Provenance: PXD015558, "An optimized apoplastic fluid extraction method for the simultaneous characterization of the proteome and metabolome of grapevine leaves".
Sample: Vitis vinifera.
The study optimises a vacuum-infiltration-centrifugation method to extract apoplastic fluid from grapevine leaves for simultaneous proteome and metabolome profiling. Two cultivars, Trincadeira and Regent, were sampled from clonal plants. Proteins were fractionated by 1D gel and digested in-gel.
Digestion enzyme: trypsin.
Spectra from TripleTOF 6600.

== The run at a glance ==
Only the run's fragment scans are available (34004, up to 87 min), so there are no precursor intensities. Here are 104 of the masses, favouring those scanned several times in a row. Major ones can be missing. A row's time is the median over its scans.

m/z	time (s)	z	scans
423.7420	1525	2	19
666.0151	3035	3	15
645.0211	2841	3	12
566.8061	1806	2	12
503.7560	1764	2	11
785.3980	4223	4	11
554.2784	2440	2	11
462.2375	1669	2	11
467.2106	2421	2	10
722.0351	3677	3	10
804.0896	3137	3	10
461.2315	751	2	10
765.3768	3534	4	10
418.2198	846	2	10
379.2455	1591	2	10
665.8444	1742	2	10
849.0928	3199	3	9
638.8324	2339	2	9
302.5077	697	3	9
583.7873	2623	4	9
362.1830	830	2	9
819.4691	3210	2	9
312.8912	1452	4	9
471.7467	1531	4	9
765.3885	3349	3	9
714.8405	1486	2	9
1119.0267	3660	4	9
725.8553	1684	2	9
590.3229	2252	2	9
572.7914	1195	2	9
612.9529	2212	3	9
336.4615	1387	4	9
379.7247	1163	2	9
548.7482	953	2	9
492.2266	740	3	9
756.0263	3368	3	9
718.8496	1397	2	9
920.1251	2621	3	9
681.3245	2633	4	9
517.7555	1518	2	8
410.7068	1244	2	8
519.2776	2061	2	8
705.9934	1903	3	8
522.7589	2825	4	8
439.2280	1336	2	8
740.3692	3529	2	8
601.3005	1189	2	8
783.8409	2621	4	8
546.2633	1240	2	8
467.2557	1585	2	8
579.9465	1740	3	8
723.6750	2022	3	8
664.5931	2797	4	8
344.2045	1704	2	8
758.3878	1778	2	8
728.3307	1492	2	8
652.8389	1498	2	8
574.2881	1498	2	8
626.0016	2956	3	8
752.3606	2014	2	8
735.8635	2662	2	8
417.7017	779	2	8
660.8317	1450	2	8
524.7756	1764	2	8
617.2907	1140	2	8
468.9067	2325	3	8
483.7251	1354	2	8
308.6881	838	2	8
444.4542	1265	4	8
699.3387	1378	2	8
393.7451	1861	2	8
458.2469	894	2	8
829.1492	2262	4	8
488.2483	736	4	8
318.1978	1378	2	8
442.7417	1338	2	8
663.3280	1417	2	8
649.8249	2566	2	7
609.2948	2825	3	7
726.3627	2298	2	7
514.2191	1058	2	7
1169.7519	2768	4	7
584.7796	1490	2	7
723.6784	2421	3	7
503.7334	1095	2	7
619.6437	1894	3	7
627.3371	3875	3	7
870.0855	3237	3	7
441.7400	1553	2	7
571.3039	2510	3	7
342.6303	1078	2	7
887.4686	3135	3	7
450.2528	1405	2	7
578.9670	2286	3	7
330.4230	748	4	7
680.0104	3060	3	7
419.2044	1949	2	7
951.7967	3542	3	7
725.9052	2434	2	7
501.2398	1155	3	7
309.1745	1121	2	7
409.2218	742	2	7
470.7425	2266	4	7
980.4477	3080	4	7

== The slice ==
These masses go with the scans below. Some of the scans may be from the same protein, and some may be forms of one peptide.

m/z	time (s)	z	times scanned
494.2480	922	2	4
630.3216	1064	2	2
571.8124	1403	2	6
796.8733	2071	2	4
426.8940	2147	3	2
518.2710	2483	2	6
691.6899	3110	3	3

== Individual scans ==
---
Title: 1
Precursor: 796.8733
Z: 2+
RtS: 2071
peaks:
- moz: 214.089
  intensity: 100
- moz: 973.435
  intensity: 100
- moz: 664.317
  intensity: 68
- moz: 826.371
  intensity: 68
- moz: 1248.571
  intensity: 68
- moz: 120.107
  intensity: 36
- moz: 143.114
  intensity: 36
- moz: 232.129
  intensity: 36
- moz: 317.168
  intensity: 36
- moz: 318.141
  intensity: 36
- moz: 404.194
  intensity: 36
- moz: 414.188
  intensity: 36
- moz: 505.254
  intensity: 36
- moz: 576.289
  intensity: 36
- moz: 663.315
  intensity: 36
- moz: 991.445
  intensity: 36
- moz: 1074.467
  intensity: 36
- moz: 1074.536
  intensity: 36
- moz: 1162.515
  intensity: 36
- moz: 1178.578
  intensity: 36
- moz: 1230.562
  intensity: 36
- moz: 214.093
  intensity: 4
Peak identities: 214.089 b3-H2O, 973.435 y8, 826.371 y7, 1248.571 y11, 404.194 y3, 414.188 b5-H2O, 505.254 y4, 576.289 y5, 663.315 y6, 1074.467 y9, 1230.562 y11-H2O
Suggested sequence: SSGLSSTFYSATC(+57.02)PK
How sure: near certain

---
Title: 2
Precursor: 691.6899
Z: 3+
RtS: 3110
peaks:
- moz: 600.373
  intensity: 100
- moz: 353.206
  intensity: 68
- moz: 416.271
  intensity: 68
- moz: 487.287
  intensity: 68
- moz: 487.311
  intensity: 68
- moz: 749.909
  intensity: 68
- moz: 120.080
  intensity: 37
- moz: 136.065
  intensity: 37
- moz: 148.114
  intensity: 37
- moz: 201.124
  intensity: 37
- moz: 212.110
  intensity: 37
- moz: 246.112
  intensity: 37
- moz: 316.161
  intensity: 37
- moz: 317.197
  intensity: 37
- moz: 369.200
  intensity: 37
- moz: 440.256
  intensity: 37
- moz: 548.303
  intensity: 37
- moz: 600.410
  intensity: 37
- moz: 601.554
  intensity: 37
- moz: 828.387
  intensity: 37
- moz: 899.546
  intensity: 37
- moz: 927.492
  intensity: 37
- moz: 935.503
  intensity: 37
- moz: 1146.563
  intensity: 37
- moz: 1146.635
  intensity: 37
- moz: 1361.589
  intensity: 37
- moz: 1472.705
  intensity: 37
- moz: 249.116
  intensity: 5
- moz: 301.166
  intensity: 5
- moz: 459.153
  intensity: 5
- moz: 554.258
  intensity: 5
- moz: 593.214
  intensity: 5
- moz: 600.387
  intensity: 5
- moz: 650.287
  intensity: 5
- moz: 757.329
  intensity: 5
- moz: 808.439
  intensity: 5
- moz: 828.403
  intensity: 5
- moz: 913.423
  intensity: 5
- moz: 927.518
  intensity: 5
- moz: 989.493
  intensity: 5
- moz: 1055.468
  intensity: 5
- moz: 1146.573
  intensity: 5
Peak identities: 416.271 y4, 487.287 y5, 749.909 y15²⁺, 201.124 a2, 316.161 b3, 317.197 y3, 440.256 int PGVVS, 828.387 b8, 899.546 y9, 927.492 b9, 600.387 y6, 1146.573 y11
Suggested sequence: VESVC(+57.02)PGVVSC(+57.02)ADILAVAAR
How sure: very likely

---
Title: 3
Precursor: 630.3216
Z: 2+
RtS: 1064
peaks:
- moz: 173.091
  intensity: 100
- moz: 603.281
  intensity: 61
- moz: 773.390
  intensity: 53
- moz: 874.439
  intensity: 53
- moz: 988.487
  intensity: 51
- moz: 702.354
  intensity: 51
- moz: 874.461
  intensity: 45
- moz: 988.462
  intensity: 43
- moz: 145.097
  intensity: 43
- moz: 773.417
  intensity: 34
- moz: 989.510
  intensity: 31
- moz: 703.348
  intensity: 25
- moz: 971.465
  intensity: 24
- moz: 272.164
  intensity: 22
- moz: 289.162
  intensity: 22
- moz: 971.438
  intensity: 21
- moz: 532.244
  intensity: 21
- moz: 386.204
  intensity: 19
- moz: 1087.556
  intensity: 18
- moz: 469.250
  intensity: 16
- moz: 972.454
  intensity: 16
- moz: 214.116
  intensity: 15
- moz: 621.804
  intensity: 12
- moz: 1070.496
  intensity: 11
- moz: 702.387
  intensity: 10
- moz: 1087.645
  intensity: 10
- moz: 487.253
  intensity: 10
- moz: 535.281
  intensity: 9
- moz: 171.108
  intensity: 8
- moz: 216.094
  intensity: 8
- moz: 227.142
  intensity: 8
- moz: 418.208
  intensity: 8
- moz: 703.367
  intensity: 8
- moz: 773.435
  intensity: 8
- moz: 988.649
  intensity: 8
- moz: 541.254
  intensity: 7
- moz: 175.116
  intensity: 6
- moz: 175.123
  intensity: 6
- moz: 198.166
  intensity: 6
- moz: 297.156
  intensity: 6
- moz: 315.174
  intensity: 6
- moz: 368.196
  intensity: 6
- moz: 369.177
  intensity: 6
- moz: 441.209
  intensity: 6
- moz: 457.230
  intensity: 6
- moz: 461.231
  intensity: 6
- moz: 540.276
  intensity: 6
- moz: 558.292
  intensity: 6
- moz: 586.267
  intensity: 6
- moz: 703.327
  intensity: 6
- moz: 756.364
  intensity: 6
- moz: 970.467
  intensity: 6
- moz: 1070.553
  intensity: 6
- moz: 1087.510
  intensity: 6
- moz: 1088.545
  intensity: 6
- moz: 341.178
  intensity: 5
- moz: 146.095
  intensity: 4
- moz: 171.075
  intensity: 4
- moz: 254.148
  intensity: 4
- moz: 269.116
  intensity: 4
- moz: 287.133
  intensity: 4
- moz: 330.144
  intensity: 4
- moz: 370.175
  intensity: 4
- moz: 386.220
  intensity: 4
Peak identities: 173.091 b2, 603.281 y5, 773.390 y7, 874.439 y8, 988.487 y9, 702.354 y6, 145.097 a2, 703.348 y6 isotope, 971.465 b10, 272.164 b3, 289.162 y2, 532.244 y4, 386.204 b4, 1087.556 y10, 469.250 b5-H2O, 972.454 b10 isotope, 214.116 int VN, 621.804 prec-NH3²⁺, 1070.496 y10-NH3, 487.253 b5, 535.281 y10-H2O²⁺, 216.094 int NT, 418.208 y3, 541.254 b6-NH3, 175.116 y1, 368.196 b4-H2O, 369.177 b4-NH3, 540.276 b6-H2O, 558.292 b6, 586.267 y5-NH3, 756.364 y7-NH3, 970.467 y9-H2O, 1088.545 y10 isotope, 254.148 b3-H2O, 287.133 int NTA
Suggested sequence: TAVNTAVANENR
How sure: near certain

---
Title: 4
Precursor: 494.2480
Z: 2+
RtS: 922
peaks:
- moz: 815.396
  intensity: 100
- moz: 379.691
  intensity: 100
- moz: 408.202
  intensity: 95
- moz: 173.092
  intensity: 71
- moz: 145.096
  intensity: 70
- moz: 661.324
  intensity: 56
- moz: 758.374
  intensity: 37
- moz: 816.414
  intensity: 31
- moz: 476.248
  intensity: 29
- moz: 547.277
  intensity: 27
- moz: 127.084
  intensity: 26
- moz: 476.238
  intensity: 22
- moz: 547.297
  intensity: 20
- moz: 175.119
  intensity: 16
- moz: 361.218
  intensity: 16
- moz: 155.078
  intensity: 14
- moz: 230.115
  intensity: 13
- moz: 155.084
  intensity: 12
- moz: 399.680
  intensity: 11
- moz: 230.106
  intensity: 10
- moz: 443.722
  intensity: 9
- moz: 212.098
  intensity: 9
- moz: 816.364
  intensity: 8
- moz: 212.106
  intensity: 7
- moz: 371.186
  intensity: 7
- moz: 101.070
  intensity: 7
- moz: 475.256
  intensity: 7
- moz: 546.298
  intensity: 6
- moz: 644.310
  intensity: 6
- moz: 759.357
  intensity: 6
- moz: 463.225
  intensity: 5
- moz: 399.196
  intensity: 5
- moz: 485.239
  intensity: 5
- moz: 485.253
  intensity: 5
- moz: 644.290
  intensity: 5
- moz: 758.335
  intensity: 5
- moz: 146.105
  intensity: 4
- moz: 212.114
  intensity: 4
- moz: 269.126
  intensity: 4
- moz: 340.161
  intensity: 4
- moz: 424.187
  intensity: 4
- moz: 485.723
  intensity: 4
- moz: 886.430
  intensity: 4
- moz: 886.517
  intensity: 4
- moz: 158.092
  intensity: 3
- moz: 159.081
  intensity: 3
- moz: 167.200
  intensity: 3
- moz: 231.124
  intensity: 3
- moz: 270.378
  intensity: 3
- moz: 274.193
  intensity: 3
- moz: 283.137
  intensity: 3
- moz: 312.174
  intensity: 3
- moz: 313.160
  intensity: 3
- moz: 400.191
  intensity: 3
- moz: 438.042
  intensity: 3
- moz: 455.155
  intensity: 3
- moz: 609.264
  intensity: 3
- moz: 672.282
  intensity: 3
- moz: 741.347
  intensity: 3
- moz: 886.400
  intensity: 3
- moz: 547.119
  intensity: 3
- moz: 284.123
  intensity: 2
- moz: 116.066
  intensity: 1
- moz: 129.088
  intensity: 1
Peak identities: 815.396 y8, 379.691 y7²⁺, 408.202 y8²⁺, 173.092 b2, 145.096 a2, 661.324 y6, 758.374 y7, 476.248 y4, 547.277 y5, 127.084 int GP-CO, 175.119 y1, 361.218 y3, 155.078 int GP, 230.115 b3, 155.084 b2-H2O, 443.722 y9²⁺, 212.106 b3-H2O, 371.186 y7-NH3²⁺, 399.196 y8-H2O²⁺, 485.239 prec-H2O²⁺, 644.290 y6-NH3, 269.126 int GPN, 340.161 int AGPN, 424.187 b5-NH3, 485.723 prec-NH3²⁺, 886.430 y9, 158.092 y1-NH3, 283.137 int PNA, 609.264 b7-H2O, 741.347 y7-NH3
Suggested sequence: TAGPNADSVR
How sure: near certain

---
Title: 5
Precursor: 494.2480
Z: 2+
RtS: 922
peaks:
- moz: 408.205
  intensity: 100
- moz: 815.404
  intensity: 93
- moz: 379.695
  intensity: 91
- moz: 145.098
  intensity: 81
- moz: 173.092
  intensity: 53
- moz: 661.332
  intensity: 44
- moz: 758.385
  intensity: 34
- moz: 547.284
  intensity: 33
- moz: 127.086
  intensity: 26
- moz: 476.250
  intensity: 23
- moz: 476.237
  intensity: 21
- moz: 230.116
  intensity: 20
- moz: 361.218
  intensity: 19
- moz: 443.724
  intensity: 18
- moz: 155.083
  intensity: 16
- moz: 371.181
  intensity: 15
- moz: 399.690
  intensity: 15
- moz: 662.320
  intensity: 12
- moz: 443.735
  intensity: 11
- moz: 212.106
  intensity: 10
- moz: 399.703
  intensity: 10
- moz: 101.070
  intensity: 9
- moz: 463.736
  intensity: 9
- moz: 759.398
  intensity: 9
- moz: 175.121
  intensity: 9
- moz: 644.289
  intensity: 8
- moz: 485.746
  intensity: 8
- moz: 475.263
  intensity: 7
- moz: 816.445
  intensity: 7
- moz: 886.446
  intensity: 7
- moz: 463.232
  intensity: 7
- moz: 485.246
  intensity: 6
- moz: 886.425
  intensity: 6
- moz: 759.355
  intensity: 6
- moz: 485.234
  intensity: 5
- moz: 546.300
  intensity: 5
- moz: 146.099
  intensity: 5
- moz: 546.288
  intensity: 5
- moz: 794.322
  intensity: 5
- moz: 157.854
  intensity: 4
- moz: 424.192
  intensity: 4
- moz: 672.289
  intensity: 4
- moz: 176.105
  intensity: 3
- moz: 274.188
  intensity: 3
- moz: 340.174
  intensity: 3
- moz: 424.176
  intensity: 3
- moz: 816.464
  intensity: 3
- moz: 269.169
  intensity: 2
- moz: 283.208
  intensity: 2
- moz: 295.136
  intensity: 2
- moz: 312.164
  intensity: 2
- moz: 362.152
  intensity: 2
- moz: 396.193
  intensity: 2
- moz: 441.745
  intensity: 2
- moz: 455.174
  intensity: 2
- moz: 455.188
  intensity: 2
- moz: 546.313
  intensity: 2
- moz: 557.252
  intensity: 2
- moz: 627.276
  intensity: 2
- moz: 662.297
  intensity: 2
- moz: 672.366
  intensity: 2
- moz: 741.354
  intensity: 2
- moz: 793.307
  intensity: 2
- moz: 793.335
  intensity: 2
Same precursor as scan 4 and at about the same time. Shared peaks include that scan's y5, y6, y7, y7²⁺, y8, y8²⁺, y9 and y9²⁺.
Peak identities: 408.205 y8²⁺, 815.404 y8, 379.695 y7²⁺, 145.098 a2, 173.092 b2, 661.332 y6, 758.385 y7, 547.284 y5, 476.250 y4, 230.116 b3, 361.218 y3, 443.724 y9²⁺, 155.083 b2-H2O, 371.181 y7-NH3²⁺, 399.690 y8-NH3²⁺, 212.106 b3-H2O, 759.398 y7 isotope, 175.121 y1, 886.446 y9, 485.246 prec-H2O²⁺, 146.099 a2 isotope, 274.188 y2, 424.176 b5-NH3, 627.276 b7, 741.354 y7-NH3
Suggested sequence: TAGPNADSVR
How sure: near certain

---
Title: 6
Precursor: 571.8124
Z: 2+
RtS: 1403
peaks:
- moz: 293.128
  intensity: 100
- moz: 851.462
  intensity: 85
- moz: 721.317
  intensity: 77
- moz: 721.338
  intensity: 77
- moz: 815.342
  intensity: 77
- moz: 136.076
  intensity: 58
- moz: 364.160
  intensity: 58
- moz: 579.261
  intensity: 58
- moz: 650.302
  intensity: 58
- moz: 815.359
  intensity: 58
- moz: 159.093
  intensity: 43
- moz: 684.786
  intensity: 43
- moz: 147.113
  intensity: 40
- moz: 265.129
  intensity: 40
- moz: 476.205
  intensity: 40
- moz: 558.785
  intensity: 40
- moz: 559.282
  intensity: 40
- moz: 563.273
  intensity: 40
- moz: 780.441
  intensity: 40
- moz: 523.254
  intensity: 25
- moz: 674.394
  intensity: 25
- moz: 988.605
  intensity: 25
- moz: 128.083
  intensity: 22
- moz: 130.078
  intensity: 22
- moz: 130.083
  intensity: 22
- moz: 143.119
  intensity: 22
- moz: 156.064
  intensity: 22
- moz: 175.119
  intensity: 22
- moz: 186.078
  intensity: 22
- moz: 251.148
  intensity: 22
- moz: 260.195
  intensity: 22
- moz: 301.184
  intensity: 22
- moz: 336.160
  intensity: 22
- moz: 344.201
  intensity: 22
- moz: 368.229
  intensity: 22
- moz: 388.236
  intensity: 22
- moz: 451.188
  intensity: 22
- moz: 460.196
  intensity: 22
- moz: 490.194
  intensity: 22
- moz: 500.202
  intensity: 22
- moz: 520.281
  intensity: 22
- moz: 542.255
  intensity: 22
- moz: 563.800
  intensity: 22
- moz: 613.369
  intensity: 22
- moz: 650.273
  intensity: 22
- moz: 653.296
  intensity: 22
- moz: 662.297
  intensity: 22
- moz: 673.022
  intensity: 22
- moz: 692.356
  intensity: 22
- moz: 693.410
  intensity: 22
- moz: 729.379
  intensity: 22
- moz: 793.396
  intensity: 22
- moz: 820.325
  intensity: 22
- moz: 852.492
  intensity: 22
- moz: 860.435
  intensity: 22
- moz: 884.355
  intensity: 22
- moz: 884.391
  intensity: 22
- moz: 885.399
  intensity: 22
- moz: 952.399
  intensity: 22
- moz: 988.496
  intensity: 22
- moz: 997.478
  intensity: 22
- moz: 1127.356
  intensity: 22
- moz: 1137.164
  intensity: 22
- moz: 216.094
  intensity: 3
Peak identities: none
Suggested sequence: unknown

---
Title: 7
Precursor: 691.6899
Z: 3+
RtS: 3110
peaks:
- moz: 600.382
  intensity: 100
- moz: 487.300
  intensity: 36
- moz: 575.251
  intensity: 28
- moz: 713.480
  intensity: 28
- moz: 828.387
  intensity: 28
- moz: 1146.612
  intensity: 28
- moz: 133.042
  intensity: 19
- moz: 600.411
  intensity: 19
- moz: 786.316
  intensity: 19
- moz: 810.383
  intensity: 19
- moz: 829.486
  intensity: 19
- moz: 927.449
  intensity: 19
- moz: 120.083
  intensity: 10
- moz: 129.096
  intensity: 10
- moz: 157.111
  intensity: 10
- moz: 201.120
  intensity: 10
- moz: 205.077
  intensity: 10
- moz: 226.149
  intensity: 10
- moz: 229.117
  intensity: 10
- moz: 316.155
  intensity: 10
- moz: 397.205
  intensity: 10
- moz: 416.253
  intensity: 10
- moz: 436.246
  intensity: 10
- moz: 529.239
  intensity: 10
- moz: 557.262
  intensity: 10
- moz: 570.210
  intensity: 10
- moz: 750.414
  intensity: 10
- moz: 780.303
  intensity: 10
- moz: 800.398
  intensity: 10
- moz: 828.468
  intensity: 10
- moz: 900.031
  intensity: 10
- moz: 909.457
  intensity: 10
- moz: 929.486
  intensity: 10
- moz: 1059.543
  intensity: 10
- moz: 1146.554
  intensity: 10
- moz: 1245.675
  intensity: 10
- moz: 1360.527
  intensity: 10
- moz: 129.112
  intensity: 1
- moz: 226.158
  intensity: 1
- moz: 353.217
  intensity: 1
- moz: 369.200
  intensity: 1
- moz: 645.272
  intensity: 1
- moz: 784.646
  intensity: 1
The same precursor as scan 2 and at about the same time. The peaks in common include scan 2's b3, b8 and y6.
Peak identities: 600.382 y6, 487.300 y5, 575.251 b5, 713.480 y7, 828.387 b8, 1146.612 y11, 133.042 immonium C(cam), 810.383 b8-H2O, 927.449 b9, 157.111 y1-H2O, 201.120 a2, 229.117 b2, 316.155 b3, 397.205 b4-H2O, 416.253 y4, 800.398 a8, 828.468 y8, 909.457 b9-H2O, 1059.543 y10, 1245.675 y12, 129.112 immonium R, 353.217 int PGVV
Suggested sequence: VESVC(+57.02)PGVVSC(+57.02)ADILAVAAR
How sure: near certain

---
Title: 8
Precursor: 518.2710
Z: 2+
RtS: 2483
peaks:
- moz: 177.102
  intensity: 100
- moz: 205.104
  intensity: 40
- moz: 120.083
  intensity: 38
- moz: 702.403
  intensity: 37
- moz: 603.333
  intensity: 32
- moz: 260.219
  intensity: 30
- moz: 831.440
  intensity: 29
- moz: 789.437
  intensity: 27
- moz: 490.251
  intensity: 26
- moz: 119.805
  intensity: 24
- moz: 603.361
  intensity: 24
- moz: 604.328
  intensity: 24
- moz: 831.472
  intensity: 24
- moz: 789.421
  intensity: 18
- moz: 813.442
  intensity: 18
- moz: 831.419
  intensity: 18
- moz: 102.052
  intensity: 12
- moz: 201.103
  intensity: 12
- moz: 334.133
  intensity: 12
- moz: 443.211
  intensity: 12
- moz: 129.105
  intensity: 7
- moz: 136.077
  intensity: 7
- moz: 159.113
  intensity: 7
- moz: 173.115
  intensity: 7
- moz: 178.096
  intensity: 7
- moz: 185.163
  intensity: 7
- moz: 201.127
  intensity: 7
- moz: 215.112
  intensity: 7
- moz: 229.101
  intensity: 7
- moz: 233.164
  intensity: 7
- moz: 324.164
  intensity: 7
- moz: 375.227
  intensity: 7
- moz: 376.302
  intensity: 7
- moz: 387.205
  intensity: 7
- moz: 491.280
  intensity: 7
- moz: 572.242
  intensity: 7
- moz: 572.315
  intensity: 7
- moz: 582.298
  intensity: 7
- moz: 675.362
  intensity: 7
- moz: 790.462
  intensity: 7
Peak identities: 177.102 a2, 205.104 b2, 120.083 immonium F, 702.403 y6, 603.333 y5, 831.440 y7, 490.251 y4, 604.328 y5 isotope, 813.442 y7-H2O, 102.052 immonium E, 334.133 b3, 443.211 int VIDD, 129.105 y1-H2O, 375.227 y3
Suggested sequence: GFEVIDDIK
How sure: near certain

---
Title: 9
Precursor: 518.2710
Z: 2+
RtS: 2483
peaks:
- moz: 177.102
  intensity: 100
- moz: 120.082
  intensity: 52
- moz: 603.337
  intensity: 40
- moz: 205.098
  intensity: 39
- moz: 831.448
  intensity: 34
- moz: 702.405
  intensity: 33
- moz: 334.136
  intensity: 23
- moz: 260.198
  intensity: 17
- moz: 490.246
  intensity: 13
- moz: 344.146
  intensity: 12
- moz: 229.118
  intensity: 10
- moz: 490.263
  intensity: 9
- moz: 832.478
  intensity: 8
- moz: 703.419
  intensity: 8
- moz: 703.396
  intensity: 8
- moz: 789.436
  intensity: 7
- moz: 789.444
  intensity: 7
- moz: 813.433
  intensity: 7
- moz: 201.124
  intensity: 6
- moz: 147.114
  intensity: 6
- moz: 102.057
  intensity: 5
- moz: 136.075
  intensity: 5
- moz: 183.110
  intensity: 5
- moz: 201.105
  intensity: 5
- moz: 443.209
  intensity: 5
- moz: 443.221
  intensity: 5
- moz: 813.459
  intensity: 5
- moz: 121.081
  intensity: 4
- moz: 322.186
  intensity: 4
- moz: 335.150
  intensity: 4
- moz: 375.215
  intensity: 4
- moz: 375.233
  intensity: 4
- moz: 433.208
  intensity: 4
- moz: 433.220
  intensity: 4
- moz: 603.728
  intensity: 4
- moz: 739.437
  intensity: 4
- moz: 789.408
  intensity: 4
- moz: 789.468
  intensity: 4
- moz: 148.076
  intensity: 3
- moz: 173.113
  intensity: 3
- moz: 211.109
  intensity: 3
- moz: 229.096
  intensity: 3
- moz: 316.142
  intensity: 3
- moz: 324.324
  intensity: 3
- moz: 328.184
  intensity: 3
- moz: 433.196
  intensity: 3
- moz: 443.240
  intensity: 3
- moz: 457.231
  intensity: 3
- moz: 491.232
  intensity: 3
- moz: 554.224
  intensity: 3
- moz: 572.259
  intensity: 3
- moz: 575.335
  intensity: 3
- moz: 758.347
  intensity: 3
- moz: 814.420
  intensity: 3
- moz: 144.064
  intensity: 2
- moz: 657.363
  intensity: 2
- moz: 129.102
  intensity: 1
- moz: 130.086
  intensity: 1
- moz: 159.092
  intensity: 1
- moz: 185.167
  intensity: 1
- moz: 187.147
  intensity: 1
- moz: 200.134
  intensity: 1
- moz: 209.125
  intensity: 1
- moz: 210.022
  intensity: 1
Same precursor as scan 8 and at about the same time. Recurring here: that scan's b2, b3, y4, y5, y6 and y7.
Peak identities: 177.102 a2, 120.082 immonium F, 603.337 y5, 205.098 b2, 831.448 y7, 702.405 y6, 334.136 b3, 260.198 y2, 490.246 y4, 344.146 int IDD, 229.118 int EV, 703.419 y6 isotope, 813.433 y7-H2O, 201.124 int EV-CO, 147.114 y1, 102.057 immonium E, 443.209 int VIDD, 433.208 b4, 211.109 int EV-H2O, 328.184 int VID, 457.231 int EVID, 758.347 b7-H2O, 814.420 y7-NH3, 129.102 y1-H2O, 130.086 y1-NH3
Suggested sequence: GFEVIDDIK
How sure: near certain

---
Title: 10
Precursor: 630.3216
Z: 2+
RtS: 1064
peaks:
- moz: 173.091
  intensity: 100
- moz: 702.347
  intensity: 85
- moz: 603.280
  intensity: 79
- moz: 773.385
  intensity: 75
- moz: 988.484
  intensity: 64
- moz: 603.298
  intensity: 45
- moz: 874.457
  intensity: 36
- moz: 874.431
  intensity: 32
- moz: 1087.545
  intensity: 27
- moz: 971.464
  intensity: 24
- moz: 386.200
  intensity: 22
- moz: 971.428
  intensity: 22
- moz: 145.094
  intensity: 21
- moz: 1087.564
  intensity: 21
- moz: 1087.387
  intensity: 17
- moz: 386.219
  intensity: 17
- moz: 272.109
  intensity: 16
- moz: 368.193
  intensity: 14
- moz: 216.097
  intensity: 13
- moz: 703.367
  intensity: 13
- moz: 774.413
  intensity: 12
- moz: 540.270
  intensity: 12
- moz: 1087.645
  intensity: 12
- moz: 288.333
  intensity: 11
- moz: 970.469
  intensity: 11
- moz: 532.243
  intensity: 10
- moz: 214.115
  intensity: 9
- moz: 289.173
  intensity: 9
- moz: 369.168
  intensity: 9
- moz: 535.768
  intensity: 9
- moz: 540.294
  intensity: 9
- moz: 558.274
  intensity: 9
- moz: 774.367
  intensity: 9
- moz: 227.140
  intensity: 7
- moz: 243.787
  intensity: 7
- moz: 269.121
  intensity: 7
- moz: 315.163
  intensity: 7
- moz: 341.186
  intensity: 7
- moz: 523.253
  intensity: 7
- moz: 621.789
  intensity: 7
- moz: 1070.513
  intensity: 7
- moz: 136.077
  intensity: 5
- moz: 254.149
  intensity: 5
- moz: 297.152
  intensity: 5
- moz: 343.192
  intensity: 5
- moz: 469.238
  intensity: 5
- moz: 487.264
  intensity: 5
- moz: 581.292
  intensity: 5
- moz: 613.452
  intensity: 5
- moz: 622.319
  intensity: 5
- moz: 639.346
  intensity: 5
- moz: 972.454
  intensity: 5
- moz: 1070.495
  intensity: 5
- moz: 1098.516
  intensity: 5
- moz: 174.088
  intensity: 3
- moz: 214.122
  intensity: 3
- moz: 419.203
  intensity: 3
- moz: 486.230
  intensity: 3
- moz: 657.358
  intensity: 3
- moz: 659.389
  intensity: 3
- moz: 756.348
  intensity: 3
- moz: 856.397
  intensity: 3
Same precursor as scan 3 and at about the same time. Recurring here: that scan's b10, y4, y5, y6, y7, y8, y9 and y10.
Peak identities: 173.091 b2, 702.347 y6, 603.280 y5, 773.385 y7, 988.484 y9, 874.431 y8, 1087.545 y10, 971.464 b10, 386.200 b4, 145.094 a2, 368.193 b4-H2O, 216.097 int NT, 540.270 b6-H2O, 970.469 y9-H2O, 532.243 y4, 214.115 int VN, 369.168 b4-NH3, 535.768 y10-NH3²⁺, 315.163 int VNT, 1070.513 y10-NH3, 254.149 b3-H2O, 297.152 int VNT-H2O, 343.192 int TAVA, 469.238 b5-H2O, 639.346 b7-H2O, 972.454 b10 isotope, 486.230 y9-NH3²⁺, 657.358 b7, 756.348 y7-NH3
Suggested sequence: TAVNTAVANENR
How sure: near certain

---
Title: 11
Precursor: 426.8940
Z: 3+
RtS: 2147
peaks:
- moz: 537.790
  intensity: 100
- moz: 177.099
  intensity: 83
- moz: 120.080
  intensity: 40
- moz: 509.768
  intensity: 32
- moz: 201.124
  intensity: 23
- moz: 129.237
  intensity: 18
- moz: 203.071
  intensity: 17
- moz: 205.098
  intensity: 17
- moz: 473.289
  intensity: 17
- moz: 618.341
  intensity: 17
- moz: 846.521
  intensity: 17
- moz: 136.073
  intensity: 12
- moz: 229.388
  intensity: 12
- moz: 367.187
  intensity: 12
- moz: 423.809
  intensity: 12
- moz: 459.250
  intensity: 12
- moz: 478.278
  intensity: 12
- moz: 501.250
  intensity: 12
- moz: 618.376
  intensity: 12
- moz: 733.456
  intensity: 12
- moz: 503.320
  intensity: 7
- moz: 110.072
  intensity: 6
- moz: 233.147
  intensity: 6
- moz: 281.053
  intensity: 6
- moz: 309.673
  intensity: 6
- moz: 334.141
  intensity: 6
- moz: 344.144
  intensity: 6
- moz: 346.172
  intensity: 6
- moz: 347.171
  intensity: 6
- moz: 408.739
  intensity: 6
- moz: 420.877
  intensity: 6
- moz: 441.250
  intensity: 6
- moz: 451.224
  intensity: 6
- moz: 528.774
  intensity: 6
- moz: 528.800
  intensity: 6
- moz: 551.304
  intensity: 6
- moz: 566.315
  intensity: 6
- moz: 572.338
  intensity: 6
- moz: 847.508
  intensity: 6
Relative to scan 9, this peptide measures about 243.13 Da heavier. The peaks in common include scan 9's b2 and b3. Shifted by that mass: that scan's y2 to 503.320 (y4 here).
Peak identities: 537.790 y9²⁺, 177.099 a2, 120.080 immonium F, 205.098 b2, 473.289 y8²⁺, 618.341 y5, 367.187 y6²⁺, 503.320 y4, 309.673 y5²⁺, 334.141 b3, 344.144 int IDD, 420.877 prec-H2O³⁺, 528.800 y9-H2O²⁺
Suggested sequence: GFEVIDDIKSR
How sure: very likely

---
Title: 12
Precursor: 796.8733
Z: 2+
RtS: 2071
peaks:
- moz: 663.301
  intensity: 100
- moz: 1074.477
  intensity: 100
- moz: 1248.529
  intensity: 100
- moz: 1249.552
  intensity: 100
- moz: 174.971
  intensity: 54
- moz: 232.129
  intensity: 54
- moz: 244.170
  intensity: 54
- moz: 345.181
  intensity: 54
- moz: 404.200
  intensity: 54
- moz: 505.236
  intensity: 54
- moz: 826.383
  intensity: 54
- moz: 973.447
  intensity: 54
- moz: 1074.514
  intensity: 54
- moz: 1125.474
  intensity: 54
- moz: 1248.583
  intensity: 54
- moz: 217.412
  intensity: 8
The same precursor as scan 1 and at about the same time. The peaks in common include scan 1's y3, y6, y7, y8, y9 and y11.
Peak identities: 663.301 y6, 1074.477 y9, 244.170 y2, 345.181 b4, 404.200 y3, 505.236 y4, 826.383 y7, 973.447 y8, 1248.583 y11
Suggested sequence: SSGLSSTFYSATC(+57.02)PK
How sure: near certain

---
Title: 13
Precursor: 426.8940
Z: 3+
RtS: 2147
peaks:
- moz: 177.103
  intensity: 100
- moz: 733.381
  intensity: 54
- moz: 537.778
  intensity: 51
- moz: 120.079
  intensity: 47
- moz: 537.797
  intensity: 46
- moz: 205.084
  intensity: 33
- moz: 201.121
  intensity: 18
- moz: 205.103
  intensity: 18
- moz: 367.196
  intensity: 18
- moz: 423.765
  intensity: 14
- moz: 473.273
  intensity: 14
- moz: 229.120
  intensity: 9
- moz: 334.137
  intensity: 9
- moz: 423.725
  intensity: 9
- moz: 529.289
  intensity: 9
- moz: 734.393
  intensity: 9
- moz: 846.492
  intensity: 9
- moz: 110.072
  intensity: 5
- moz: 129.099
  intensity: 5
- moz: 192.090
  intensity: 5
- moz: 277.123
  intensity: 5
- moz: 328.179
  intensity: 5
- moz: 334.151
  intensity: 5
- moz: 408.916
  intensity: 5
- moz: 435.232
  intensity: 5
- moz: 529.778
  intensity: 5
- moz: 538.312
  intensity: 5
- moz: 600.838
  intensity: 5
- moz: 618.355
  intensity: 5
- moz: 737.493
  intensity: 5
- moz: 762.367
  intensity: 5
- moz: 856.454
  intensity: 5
Same precursor as scan 11 and at about the same time. Recurring here: scan 11's b2, b3, y5, y6²⁺ and y9²⁺.
Peak identities: 177.103 a2, 733.381 y6, 120.079 immonium F, 537.797 y9²⁺, 201.121 int EV-CO, 205.103 b2, 367.196 y6²⁺, 473.273 y8²⁺, 229.120 int EV, 334.137 b3, 423.725 y7²⁺, 529.289 y9-NH3²⁺, 734.393 y6 isotope, 846.492 y7, 277.123 int FE, 618.355 y5
Suggested sequence: GFEVIDDIKSR
How sure: near certain

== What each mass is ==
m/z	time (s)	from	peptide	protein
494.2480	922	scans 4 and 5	TAGPNADSVR	Peroxidase (A0A438F8Z7)
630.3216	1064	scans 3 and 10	TAVNTAVANENR	Peroxidase (A0A438F8Z7)
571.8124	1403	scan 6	unknown	-
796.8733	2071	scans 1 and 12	SSGLSSTFYSATC(+57.02)PK	Peroxidase (A0A438F8Z7)
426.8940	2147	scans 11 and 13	GFEVIDDIKSR	Peroxidase (A0A438F8Z7)
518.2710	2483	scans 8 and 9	GFEVIDDIK	Peroxidase (A0A438F8Z7)
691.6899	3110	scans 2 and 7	VESVC(+57.02)PGVVSC(+57.02)ADILAVAAR	Peroxidase (A0A438F8Z7)

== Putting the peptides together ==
- Scans 1, 2, 3, 4, 5, 7, 8, 9, 10, 11, 12 and 13: 6 peptides of Peroxidase (PNC1_23, A0A438F8Z7). These scans cover residues 3-17, 24-35 and 68-108 of its 296 residues.